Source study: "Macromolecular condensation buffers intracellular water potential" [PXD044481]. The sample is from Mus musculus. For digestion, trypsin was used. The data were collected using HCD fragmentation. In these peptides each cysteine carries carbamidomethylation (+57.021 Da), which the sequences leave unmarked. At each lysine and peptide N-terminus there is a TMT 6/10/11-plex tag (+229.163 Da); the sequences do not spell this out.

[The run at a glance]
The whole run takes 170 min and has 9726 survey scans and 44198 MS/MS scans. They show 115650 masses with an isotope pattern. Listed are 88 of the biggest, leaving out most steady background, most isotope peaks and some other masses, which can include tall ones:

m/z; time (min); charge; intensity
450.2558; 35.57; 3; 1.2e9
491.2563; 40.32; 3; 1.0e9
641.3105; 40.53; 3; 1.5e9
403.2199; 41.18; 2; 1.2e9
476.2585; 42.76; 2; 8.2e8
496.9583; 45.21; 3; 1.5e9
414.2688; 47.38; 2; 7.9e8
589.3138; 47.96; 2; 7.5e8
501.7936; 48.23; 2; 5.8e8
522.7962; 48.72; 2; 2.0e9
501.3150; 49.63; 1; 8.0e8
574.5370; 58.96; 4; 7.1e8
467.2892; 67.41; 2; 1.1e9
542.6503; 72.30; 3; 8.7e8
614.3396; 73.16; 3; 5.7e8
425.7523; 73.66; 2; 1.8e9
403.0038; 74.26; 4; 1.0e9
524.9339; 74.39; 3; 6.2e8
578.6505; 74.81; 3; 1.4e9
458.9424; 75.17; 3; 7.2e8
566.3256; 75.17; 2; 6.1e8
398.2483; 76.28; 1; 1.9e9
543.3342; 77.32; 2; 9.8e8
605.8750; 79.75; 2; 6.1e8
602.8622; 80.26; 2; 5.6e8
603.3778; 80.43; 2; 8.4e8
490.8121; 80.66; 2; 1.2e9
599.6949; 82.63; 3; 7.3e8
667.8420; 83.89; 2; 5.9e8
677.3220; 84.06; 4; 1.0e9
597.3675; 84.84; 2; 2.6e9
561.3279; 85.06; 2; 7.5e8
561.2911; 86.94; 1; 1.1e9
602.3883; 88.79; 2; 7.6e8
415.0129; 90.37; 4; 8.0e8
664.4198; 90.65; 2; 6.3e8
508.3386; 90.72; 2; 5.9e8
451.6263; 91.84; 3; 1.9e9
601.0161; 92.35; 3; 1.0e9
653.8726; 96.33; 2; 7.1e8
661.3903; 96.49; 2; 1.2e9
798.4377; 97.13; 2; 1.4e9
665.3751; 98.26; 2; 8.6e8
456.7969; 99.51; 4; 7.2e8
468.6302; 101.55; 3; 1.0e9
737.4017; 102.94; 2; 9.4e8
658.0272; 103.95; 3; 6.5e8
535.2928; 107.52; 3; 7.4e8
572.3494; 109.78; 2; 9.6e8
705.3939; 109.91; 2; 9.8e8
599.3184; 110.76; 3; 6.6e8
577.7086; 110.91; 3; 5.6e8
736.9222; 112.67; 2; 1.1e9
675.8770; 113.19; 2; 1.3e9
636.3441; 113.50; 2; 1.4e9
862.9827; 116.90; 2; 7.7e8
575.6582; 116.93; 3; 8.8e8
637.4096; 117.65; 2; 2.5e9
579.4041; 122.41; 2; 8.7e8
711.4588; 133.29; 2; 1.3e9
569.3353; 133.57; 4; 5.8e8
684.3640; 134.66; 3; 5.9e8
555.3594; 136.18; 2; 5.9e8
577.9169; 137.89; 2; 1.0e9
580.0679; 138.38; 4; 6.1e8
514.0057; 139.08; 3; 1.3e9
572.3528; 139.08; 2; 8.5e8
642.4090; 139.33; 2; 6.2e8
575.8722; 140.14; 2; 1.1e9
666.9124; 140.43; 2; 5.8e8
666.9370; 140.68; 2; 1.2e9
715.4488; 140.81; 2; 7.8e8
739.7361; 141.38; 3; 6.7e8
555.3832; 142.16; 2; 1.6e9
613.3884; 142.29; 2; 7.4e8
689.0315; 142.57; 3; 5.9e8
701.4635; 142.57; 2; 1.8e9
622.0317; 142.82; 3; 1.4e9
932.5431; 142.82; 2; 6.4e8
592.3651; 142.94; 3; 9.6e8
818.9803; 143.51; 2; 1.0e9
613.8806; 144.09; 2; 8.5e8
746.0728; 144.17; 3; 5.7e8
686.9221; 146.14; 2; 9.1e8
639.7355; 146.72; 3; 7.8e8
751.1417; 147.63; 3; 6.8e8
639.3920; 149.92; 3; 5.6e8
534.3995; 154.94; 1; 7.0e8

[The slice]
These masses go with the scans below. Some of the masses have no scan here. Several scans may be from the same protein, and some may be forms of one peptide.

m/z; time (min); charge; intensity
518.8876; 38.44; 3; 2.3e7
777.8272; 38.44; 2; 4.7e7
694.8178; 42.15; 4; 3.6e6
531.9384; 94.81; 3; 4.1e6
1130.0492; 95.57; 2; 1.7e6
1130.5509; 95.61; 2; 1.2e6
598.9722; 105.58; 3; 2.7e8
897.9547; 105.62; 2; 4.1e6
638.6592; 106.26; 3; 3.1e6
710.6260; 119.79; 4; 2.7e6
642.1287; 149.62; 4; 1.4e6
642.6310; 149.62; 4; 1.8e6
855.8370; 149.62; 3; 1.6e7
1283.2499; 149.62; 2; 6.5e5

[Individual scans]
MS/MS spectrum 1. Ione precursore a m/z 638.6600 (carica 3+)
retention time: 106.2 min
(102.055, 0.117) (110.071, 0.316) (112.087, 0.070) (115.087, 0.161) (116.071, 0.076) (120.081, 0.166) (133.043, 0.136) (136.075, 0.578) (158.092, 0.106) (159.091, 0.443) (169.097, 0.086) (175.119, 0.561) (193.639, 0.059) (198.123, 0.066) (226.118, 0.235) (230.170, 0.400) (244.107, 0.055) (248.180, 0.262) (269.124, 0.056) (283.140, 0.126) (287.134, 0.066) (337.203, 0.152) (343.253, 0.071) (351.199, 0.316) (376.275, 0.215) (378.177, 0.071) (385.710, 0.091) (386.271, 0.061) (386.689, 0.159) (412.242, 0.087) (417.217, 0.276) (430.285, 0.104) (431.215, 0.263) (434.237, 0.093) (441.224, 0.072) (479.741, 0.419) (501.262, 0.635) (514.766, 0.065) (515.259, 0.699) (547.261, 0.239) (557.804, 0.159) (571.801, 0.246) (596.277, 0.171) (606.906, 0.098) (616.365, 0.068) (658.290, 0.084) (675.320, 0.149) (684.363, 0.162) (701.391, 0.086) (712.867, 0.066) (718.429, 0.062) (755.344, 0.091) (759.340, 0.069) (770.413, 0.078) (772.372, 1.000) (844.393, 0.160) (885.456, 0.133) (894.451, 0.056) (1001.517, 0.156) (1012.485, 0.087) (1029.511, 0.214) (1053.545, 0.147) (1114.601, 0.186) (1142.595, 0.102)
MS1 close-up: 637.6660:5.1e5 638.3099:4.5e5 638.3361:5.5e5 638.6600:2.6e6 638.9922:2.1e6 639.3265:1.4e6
Assigned peaks: 175.119 (y1 +R); 547.261 (y4 +GWE); 675.320 (y5 +Q); 772.372 (y6 +P); 386.689 (y6²⁺); 885.456 (y7 +L); 1053.545 (y9 +PA); 386.271 (b1 +R); 193.639 (b1²⁺); 701.391 (b3 +WE); 351.199 (b3²⁺); 431.215 (b4²⁺ +C); 479.741 (b5²⁺ +P); 1029.511 (b6 +A); 515.259 (b6²⁺); 1142.595 (b7 +L); 571.801 (b7²⁺); 684.363 (b9²⁺ +PQ); 712.867 (b10²⁺ +G); 158.092 (y1-NH3); 287.134 (y2-NH3); 658.290 (y5-NH3); 755.344 (y6-NH3); 378.177 (y6-NH3²⁺); 844.393 (b4-NH3); 1012.485 (b6-NH3); 1001.517 (a6); 1114.601 (a7); 169.097 (int. PA); 198.123 (int. PQ-CO); 226.118 (int. PQ); 244.107 (int. GW); 283.140 (int. PQG); 102.055 (immonium E); 112.087 (immonium R-NH3); 133.043 (immonium C(cam)); 159.091 (immonium W); 230.170 (tag ion)
Possible sequences:
#1 RWECPALPQGWER (99%)
Protein: Methyl-CpG-binding domain protein 3 (Mbd3, Q9Z2D8)

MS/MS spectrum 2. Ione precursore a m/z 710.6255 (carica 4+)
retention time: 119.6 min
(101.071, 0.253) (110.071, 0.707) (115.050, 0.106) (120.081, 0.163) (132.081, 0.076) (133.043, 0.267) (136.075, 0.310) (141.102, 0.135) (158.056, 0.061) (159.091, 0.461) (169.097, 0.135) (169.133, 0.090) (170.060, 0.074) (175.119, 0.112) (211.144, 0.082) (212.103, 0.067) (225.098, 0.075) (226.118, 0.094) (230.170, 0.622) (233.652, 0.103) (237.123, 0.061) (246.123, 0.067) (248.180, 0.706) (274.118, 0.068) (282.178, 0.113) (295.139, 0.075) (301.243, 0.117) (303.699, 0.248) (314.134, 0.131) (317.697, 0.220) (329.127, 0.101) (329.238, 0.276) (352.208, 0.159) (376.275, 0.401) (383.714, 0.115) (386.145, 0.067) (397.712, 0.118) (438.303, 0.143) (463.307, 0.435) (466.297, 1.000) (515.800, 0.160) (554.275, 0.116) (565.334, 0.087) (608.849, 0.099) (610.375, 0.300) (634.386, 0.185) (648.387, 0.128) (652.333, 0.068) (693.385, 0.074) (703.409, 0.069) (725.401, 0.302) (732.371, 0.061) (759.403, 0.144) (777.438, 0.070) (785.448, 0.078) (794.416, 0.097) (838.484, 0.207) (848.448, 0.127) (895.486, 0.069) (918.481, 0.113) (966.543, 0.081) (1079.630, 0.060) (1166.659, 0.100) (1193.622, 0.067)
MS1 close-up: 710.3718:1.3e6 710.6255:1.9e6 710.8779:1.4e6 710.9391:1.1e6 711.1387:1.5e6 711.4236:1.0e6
Assigned peaks: 376.275 (y1 +K); 463.307 (y2 +S); 610.375 (y3 +F); 725.401 (y4 +D); 838.484 (y5 +I); 966.543 (y6 +Q); 1079.630 (y7 +L); 1166.659 (y8 +S); 759.403 (y11²⁺ +VDH); 329.238 (b1 +V); 466.297 (b2 +H); 233.652 (b2²⁺); 282.178 (b3²⁺ +P); 634.386 (b4 +A); 317.697 (b4²⁺); 794.416 (b5 +C); 397.712 (b5²⁺); 554.275 (b8²⁺ +PTD); 652.333 (b10-H2O²⁺); 301.243 (a1); 438.303 (a2); 141.102 (int. PA-CO); 169.097 (int. PA); 225.098 (int. HS); 314.134 (int. PTD); 329.127 (int. PAC); 101.071 (immonium Q); 110.071 (immonium H); 120.081 (immonium F); 133.043 (immonium C(cam)); 230.170 (tag ion)
Possible sequences:
#1 VHPACPTDLTVDHSLQIDFSK picked at isotope +1 (90%)

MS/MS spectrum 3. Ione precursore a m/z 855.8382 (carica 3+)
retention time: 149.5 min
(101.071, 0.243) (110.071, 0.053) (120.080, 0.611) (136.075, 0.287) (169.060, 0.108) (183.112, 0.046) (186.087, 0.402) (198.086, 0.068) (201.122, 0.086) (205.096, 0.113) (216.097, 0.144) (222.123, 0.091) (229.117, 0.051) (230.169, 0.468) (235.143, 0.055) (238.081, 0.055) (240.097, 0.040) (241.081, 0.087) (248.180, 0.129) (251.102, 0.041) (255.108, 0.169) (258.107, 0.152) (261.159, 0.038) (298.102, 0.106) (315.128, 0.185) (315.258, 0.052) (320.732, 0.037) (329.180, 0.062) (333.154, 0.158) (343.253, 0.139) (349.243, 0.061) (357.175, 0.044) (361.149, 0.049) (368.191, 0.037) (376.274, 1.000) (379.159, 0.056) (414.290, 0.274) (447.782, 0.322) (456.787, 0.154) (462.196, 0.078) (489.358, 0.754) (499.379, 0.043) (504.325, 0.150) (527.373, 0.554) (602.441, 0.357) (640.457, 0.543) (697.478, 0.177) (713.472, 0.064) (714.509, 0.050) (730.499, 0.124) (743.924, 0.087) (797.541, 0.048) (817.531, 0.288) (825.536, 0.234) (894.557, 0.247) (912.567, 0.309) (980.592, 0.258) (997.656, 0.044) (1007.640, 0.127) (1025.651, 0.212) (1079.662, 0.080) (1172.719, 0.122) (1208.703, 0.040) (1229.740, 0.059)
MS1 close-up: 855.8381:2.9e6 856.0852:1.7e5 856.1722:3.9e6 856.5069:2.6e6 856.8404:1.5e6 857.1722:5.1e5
Assigned peaks: 376.274 (y1 +K); 489.358 (y2 +L); 602.441 (y3 +L); 730.499 (y4 +Q); 817.531 (y5 +S); 980.592 (y6 +Y); 1079.662 (y7 +V); 1208.703 (y8 +E); 343.253 (b1 +L); 414.290 (b2 +A); 527.373 (b3 +L); 640.457 (b4 +I); 697.478 (b5 +G); 825.536 (b6 +Q); 912.567 (b7 +S); 1025.651 (b8 +L); 1172.719 (b9 +F); 1229.740 (b10 +G); 713.472 (y4-NH3); 894.557 (b7-H2O); 1007.640 (b8-H2O); 315.258 (a1); 499.379 (a3); 797.541 (a6); 997.656 (a8); 183.112 (int. SL-H2O); 186.087 (int. GQ); 198.086 (int. QS-H2O); 201.122 (int. SL); 205.096 (int. FG); 216.097 (int. QS); 229.117 (int. EV); 240.097 (int. QE-H2O); 251.102 (int. YS); 258.107 (int. QE); 261.159 (int. LF); 315.128 (int. GQE); 329.180 (int. QSL); 333.154 (int. FGQ); 357.175 (int. QEV); 361.149 (int. YSQ-H2O); 379.159 (int. YSQ); 462.196 (int. FGQE); 101.071 (immonium Q); 120.080 (immonium F); 136.075 (immonium Y); 230.169 (tag ion)
Possible sequences:
#1 LALIGQSLFGQEVYSQLLK (99%)
Protein: Mitochondrial 10-formyltetrahydrofolate dehydrogenase (Aldh1l2, Q8K009)

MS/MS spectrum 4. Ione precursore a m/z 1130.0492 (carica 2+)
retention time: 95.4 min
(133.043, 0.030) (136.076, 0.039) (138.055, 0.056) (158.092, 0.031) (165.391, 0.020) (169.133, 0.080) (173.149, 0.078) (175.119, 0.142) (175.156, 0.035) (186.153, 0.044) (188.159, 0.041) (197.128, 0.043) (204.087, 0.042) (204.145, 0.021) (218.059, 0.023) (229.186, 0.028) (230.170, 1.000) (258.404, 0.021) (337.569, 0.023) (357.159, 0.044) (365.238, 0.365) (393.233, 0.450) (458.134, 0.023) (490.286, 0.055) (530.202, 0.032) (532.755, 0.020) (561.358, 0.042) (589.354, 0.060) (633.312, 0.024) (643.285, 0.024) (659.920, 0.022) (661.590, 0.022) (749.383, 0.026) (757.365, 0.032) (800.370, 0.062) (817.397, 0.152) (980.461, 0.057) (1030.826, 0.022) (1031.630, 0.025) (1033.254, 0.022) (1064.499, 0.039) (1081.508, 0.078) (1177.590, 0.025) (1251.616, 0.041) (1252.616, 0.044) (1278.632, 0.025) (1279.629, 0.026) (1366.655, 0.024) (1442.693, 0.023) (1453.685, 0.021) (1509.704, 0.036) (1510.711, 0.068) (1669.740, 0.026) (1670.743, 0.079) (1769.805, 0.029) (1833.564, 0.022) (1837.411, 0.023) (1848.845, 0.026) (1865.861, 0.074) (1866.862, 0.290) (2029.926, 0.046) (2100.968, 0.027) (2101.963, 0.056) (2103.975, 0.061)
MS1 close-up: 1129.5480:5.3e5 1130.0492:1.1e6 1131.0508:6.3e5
Assigned peaks: 175.119 (y1 +R); 633.312 (y5); 817.397 (y7 +PS); 980.461 (y8 +Y); 1081.508 (y9 +T); 1251.616 (y11 +GI); 1509.704 (y14 +GSN); 1669.740 (y15 +C); 1865.861 (y17 +PV); 393.233 (b1 +Y); 490.286 (b2 +P); 589.354 (b3 +V); 749.383 (b4 +C); 1064.499 (b8); 1177.590 (b9 +I); 1278.632 (b10 +T); 158.092 (y1-NH3); 800.370 (y7-NH3); 1848.845 (y17-NH3); 365.238 (a1); 561.358 (a3); 169.133 (int. PV-CO); 197.128 (int. PV); 218.059 (int. CG); 357.159 (int. PVC); 530.202 (int. PSGCQ); 643.285 (int. PSGCQL); 133.043 (immonium C(cam)); 136.076 (immonium Y); 230.170 (tag ion); 1252.616 (y11 iso1); 1279.629 (b10 iso1); 1510.711 (y14 iso1); 1670.743 (y15 iso1); 1866.862 (y17 iso1)
Possible sequences:
#1 YPVCGSNGITYPSGCQLR picked at isotope +1 (99%)
Protein: Insulin-like growth factor-binding protein 7 (Igfbp7, Q3UFA6)

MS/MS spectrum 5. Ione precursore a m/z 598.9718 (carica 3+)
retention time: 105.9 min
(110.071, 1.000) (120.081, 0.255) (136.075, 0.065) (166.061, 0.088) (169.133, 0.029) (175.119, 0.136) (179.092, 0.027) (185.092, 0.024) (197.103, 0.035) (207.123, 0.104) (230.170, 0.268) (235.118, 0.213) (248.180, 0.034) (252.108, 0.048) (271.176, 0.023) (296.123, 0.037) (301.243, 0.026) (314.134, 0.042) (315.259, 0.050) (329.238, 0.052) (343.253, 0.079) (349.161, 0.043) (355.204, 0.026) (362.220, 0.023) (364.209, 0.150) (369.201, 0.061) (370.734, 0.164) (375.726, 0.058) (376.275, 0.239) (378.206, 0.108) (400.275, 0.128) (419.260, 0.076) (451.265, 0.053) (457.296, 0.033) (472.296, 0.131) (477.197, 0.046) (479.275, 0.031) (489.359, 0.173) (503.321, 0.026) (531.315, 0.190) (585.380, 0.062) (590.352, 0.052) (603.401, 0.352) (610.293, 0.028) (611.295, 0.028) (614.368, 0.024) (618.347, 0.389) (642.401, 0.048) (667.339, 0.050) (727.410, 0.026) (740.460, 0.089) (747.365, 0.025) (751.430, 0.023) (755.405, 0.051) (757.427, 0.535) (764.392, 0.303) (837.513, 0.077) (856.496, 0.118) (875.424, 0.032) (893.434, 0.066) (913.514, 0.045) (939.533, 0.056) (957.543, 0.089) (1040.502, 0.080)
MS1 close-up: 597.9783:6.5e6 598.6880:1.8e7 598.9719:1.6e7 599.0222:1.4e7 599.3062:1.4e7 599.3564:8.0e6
Assigned peaks: 175.119 (y1 +R); 451.265 (y3 +YI); 667.339 (y5 +SE); 764.392 (y6 +P); 893.434 (y7 +E); 1040.502 (y8 +F); 329.238 (b1 +V); 400.275 (b2 +A); 531.315 (b3 +M); 618.347 (b4 +S); 755.405 (b5 +H); 378.206 (b5²⁺); 271.176 (y2-NH3); 747.365 (y6-NH3); 875.424 (y7-H2O); 369.201 (b5-H2O²⁺); 301.243 (a1); 503.321 (a3); 590.352 (a4); 727.410 (a5); 185.092 (int. PS); 296.123 (int. EPS-H2O); 314.134 (int. EPS); 477.197 (int. PSEY); 110.071 (immonium H); 120.081 (immonium F); 136.075 (immonium Y); 230.170 (tag ion)
Possible sequences:
#1 VAMSHFEPSEYIR (99%)
Protein: Aconitate hydratase, mitochondrial (Aco2, Q99KI0)
Probable second peptide in the scan: IELGDVTPHNIK (3+, m/z 598.69): 376.275 (y1); 472.296 (b2); 489.359 (y2); 585.380 (b3); 603.401 (y3); 642.401 (b4); 740.460 (y4); 757.427 (b5); 837.513 (y5); 856.496 (b6); 957.543 (b7)

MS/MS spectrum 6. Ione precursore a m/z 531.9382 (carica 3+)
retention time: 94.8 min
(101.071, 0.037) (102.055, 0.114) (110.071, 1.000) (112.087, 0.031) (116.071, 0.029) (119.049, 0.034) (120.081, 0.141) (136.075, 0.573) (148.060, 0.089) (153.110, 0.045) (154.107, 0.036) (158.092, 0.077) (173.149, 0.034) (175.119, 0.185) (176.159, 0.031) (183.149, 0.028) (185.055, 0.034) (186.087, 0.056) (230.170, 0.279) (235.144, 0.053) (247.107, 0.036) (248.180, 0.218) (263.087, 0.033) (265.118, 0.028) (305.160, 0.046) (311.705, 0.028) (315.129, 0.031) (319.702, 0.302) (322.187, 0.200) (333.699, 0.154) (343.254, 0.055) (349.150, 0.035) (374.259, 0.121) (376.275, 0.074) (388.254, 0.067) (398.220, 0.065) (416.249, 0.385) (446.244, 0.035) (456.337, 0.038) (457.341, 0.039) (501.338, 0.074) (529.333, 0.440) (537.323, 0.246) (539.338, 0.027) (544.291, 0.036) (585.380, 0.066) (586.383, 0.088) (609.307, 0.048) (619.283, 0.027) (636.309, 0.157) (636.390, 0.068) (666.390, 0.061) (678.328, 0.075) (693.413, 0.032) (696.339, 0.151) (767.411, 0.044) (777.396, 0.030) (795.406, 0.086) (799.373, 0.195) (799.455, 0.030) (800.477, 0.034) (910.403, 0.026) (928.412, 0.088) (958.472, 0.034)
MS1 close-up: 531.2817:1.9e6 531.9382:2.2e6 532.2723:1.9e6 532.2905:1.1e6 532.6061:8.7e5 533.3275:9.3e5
Assigned peaks: 175.119 (y1 +R); 322.187 (y2 +F); 636.309 (y5 +GQE); 799.373 (y6 +Y); 928.412 (y7 +E); 416.249 (b1 +W); 529.333 (b2 +I); 666.390 (b3 +H); 333.699 (b3²⁺); 398.220 (b4²⁺ +E); 158.092 (y1-NH3); 305.160 (y2-NH3); 619.283 (y5-NH3); 910.403 (y7-H2O); 388.254 (a1); 501.338 (a2); 186.087 (int. GQ); 315.129 (int. GQE); 349.150 (int. YGQ); 101.071 (immonium Q); 102.055 (immonium E); 110.071 (immonium H); 112.087 (immonium R-NH3); 120.081 (immonium F); 136.075 (immonium Y); 230.170 (tag ion)
Possible sequences:
#1 WIHEYGQEFR (99%)
Protein: Prolyl 4-hydroxylase subunit alpha-3 (P4ha3, Q6W3F0)

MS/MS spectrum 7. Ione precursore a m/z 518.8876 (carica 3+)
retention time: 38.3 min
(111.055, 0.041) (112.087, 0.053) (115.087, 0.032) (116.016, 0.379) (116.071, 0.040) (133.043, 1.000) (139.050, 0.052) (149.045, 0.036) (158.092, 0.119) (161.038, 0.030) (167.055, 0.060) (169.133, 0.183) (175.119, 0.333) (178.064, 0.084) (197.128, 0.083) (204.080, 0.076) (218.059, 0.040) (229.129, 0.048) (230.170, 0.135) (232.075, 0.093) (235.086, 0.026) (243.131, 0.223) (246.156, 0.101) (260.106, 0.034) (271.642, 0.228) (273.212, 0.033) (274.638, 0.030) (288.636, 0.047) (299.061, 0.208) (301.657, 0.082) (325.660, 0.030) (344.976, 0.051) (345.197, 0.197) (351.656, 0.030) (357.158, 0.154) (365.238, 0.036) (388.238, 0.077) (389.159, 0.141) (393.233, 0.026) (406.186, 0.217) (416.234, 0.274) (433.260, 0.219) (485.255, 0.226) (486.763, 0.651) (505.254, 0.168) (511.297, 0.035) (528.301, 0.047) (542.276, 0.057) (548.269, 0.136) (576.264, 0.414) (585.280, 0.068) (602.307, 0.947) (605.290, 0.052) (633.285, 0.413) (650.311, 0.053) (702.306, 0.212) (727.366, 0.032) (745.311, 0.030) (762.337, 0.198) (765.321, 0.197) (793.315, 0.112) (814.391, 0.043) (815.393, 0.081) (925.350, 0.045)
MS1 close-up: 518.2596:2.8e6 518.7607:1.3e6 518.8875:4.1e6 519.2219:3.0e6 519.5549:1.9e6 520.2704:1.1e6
Assigned peaks: 175.119 (y1 +R); 246.156 (y2 +A); 406.186 (y3 +C); 505.254 (y4 +V); 602.307 (y5 +P); 301.657 (y5²⁺); 762.337 (y6 +C); 345.197 (b1 +D); 416.234 (b2 +A); 576.264 (b3 +C); 633.285 (b4 +G); 793.315 (b5 +C); 158.092 (y1-NH3); 229.129 (y2-NH3); 389.159 (y3-NH3); 585.280 (y5-NH3); 745.311 (y6-NH3); 388.238 (a2); 548.269 (a3); 605.290 (a4); 765.321 (a5); 169.133 (int. PV-CO); 197.128 (int. PV); 204.080 (int. AC-CO); 218.059 (int. CG); 232.075 (int. AC); 260.106 (int. VC); 357.158 (int. CPV); 112.087 (immonium R-NH3); 133.043 (immonium C(cam)); 230.170 (tag ion)
Possible sequences:
#1 DACGCCPVCAR (99%)
Protein: Insulin-like growth factor-binding protein 7 (Igfbp7, Q3UFA6)

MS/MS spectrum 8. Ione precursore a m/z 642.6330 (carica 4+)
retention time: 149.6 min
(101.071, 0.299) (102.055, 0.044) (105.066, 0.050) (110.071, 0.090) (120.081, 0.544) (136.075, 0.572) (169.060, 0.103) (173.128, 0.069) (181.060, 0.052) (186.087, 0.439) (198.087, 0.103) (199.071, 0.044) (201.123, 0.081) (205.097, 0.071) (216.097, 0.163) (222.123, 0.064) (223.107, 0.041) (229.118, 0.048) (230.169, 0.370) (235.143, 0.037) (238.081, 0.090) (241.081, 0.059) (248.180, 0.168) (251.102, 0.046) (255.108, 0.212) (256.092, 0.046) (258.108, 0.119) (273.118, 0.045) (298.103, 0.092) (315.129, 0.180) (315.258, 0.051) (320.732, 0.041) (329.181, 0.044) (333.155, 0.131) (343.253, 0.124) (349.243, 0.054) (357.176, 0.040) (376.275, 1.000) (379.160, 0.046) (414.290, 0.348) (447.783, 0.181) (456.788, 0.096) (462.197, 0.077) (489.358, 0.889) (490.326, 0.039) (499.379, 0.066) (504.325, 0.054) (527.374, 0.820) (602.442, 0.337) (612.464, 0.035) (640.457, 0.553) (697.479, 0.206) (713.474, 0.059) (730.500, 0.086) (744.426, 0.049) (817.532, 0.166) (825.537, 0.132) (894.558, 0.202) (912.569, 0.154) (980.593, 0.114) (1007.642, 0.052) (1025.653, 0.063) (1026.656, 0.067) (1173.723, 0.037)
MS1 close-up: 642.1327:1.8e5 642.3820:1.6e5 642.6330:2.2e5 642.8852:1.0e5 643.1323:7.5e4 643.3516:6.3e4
Assigned peaks: 376.275 (y1 +K); 489.358 (y2 +L); 602.442 (y3 +L); 730.500 (y4 +Q); 817.532 (y5 +S); 980.593 (y6 +Y); 343.253 (b1 +L); 414.290 (b2 +A); 527.374 (b3 +L); 640.457 (b4 +I); 697.479 (b5 +G); 825.537 (b6 +Q); 912.569 (b7 +S); 1025.653 (b8 +L); 713.474 (y4-NH3); 894.558 (b7-H2O); 1007.642 (b8-H2O); 315.258 (a1); 499.379 (a3); 612.464 (a4); 173.128 (int. SL-CO); 186.087 (int. GQ); 198.087 (int. QS-H2O); 201.123 (int. SL); 205.097 (int. FG); 216.097 (int. QS); 223.107 (int. YS-CO); 229.118 (int. EV); 251.102 (int. YS); 255.108 (int. GQS-H2O); 258.108 (int. QE); 273.118 (int. GQS); 315.129 (int. GQE); 329.181 (int. QSL); 333.155 (int. FGQ); 357.176 (int. QEV); 379.160 (int. YSQ); 462.197 (int. FGQE); 101.071 (immonium Q); 102.055 (immonium E); 120.081 (immonium F); 136.075 (immonium Y); 230.169 (tag ion); 1026.656 (b8 iso1)
Possible sequences:
#1 LALIGQSLFGQEVYSQLLK picked at isotope +2 (99%)
Protein: Mitochondrial 10-formyltetrahydrofolate dehydrogenase (Aldh1l2, Q8K009)

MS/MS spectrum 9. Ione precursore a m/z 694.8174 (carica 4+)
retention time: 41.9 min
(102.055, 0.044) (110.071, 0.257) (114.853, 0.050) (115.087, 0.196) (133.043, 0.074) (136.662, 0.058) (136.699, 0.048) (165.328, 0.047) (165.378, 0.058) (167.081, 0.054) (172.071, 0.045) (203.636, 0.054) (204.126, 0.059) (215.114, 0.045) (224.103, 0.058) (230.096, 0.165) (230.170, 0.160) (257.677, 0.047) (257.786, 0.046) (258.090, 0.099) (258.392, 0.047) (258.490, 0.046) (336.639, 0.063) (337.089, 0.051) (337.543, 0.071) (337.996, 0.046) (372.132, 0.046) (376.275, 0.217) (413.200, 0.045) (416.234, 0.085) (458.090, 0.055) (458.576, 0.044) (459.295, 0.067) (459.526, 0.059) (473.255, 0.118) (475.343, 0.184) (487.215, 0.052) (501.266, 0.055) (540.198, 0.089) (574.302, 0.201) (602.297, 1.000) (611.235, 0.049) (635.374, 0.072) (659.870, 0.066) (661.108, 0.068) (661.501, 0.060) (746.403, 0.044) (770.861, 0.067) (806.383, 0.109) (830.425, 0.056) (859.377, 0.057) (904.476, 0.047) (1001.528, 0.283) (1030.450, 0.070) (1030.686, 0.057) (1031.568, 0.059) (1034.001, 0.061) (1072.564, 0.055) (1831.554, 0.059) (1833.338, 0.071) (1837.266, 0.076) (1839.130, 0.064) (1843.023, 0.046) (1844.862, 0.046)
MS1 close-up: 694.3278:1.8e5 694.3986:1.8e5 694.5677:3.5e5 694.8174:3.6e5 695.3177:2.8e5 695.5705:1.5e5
Assigned peaks: 376.275 (y1 +K); 475.343 (y2 +V); 635.374 (y3 +C); 416.234 (b2 +GE); 473.255 (b3 +G); 602.297 (b4 +E); 859.377 (b6 +PC); 1030.450 (b9 +GGG); 746.403 (y4-H2O); 904.476 (y6-CH4SO); 1001.528 (y7-CH4SO); 1072.564 (y8-CH4SO); 574.302 (a4); 172.071 (int. GGG); 372.132 (int. PCGG); 102.055 (immonium E); 110.071 (immonium H); 133.043 (immonium C(cam)); 230.170 (tag ion)
Possible sequences:
#1 GEGEPCGGGAAGGGHCAPGM[+15.9949]ECVK (90%)
Protein: Insulin-like growth factor-binding protein 7 (Igfbp7, Q3UFA6)

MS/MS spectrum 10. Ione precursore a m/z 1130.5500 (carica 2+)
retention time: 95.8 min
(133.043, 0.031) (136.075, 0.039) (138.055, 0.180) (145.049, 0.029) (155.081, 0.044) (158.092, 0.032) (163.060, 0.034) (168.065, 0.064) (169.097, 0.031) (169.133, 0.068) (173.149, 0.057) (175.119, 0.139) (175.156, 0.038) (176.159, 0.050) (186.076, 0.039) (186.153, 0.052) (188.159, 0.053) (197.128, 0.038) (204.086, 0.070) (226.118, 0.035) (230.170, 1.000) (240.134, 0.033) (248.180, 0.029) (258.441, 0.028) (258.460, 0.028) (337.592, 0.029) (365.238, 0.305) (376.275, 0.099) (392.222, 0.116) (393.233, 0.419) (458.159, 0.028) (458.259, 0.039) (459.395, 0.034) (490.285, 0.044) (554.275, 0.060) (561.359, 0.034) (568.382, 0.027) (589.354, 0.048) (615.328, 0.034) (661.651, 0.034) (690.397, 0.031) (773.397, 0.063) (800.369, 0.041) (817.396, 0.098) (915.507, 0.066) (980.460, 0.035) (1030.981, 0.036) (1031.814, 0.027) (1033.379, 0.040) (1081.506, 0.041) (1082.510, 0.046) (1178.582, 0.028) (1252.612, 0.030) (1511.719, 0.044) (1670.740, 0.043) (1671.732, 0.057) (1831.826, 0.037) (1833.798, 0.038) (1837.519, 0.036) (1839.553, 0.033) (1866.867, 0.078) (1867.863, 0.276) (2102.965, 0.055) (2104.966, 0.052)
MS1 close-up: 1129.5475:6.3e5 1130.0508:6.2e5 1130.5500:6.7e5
Assigned peaks: 175.119 (y1 +R); 817.396 (y7); 980.460 (y8 +Y); 1081.506 (y9 +T); 393.233 (b1 +Y); 490.285 (b2 +P); 589.354 (b3 +V); 158.092 (y1-NH3); 800.369 (y7-NH3); 365.238 (a1); 561.359 (a3); 133.043 (immonium C(cam)); 136.075 (immonium Y); 230.170 (tag ion); 1082.510 (y9 iso1)
Possible sequences:
#1 YPVCGSN[+0.9840]GITYPSGCQLR picked at isotope +1 (55%)
#2 YPVCGSNGITYPSGCQLR picked at isotope +2 (35%)
A deamidated peptide is hard to tell from a heavier isotope of the unmodified one.
Protein: Insulin-like growth factor-binding protein 7 (Igfbp7, Q3UFA6)

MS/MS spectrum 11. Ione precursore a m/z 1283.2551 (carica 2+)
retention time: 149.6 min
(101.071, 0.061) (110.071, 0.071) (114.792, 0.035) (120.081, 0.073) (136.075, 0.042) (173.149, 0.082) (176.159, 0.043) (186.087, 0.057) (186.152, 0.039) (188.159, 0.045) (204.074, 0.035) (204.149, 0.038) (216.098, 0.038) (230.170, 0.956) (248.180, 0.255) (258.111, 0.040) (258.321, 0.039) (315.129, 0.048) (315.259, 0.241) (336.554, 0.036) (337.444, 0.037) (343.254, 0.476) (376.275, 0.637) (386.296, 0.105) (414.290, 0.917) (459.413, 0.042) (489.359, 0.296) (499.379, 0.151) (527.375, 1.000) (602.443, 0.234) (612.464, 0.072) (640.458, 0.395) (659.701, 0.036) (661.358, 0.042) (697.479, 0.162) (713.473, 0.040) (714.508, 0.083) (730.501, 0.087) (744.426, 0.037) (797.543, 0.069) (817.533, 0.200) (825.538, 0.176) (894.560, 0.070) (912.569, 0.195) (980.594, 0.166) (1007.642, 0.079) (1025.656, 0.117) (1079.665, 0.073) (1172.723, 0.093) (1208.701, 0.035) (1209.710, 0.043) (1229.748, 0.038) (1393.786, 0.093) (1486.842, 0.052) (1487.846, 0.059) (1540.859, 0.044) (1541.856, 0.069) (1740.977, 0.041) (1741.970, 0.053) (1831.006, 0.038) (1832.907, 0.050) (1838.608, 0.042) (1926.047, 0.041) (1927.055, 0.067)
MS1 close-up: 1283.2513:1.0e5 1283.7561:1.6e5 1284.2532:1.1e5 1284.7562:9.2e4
Same neutral mass as scan 3, at another charge and at about the same time. Shared peaks include scan 3's y1, y2, y3, y4, y5, y6, y7 and y8.
Assigned peaks: 376.275 (y1 +K); 489.359 (y2 +L); 602.443 (y3 +L); 730.501 (y4 +Q); 817.533 (y5 +S); 980.594 (y6 +Y); 1079.665 (y7 +V); 1208.701 (y8 +E); 1393.786 (y10 +GQ); 1540.859 (y11 +F); 1740.977 (y13 +SL); 1926.047 (y15 +GQ); 343.254 (b1 +L); 414.290 (b2 +A); 527.375 (b3 +L); 640.458 (b4 +I); 697.479 (b5 +G); 825.538 (b6 +Q); 912.569 (b7 +S); 1025.656 (b8 +L); 1172.723 (b9 +F); 1229.748 (b10 +G); 1486.842 (b12 +QE); 713.473 (y4-NH3); 894.560 (b7-H2O); 1007.642 (b8-H2O); 315.259 (a1); 386.296 (a2); 499.379 (a3); 612.464 (a4); 797.543 (a6); 186.087 (int. GQ); 216.098 (int. QS); 315.129 (int. GQE); 101.071 (immonium Q); 120.081 (immonium F); 136.075 (immonium Y); 230.170 (tag ion); 1209.710 (y8 iso1); 1487.846 (b12 iso1); 1541.856 (y11 iso1); 1741.970 (y13 iso1); 1927.055 (y15 iso1)
Possible sequences:
#1 LALIGQSLFGQEVYSQLLK (99%)
Protein: Mitochondrial 10-formyltetrahydrofolate dehydrogenase (Aldh1l2, Q8K009)

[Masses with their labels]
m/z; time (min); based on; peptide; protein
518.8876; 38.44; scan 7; DACGCCPVCAR; Igfbp7
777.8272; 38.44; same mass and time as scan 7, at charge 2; DACGCCPVCAR; Igfbp7
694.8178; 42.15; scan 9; GEGEPCGGGAAGGGHCAPGM[+15.9949]ECVK; Igfbp7
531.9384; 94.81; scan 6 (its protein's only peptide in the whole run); WIHEYGQEFR; P4ha3 (rests on one peptide)
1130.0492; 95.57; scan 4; YPVCGSNGITYPSGCQLR picked at isotope +1; Igfbp7
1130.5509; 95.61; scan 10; YPVCGSN[+0.9840]GITYPSGCQLR picked at isotope +1 (uncertain); Igfbp7
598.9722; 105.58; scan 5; VAMSHFEPSEYIR; Aco2
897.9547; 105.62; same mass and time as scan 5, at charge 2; VAMSHFEPSEYIR; Aco2
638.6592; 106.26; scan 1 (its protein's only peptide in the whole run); RWECPALPQGWER; Mbd3 (rests on one peptide)
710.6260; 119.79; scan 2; VHPACPTDLTVDHSLQIDFSK picked at isotope +1; -
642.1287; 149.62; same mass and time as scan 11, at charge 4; LALIGQSLFGQEVYSQLLK; Aldh1l2
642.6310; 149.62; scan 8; LALIGQSLFGQEVYSQLLK picked at isotope +2; Aldh1l2
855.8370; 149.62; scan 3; LALIGQSLFGQEVYSQLLK; Aldh1l2
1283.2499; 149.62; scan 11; LALIGQSLFGQEVYSQLLK; Aldh1l2

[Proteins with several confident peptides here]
- Scans 4, 7, 9 and 10: 3 peptides of Insulin-like growth factor-binding protein 7 (Igfbp7, Q3UFA6). These scans cover residues 55-89 and 117-134 of its 282 residues.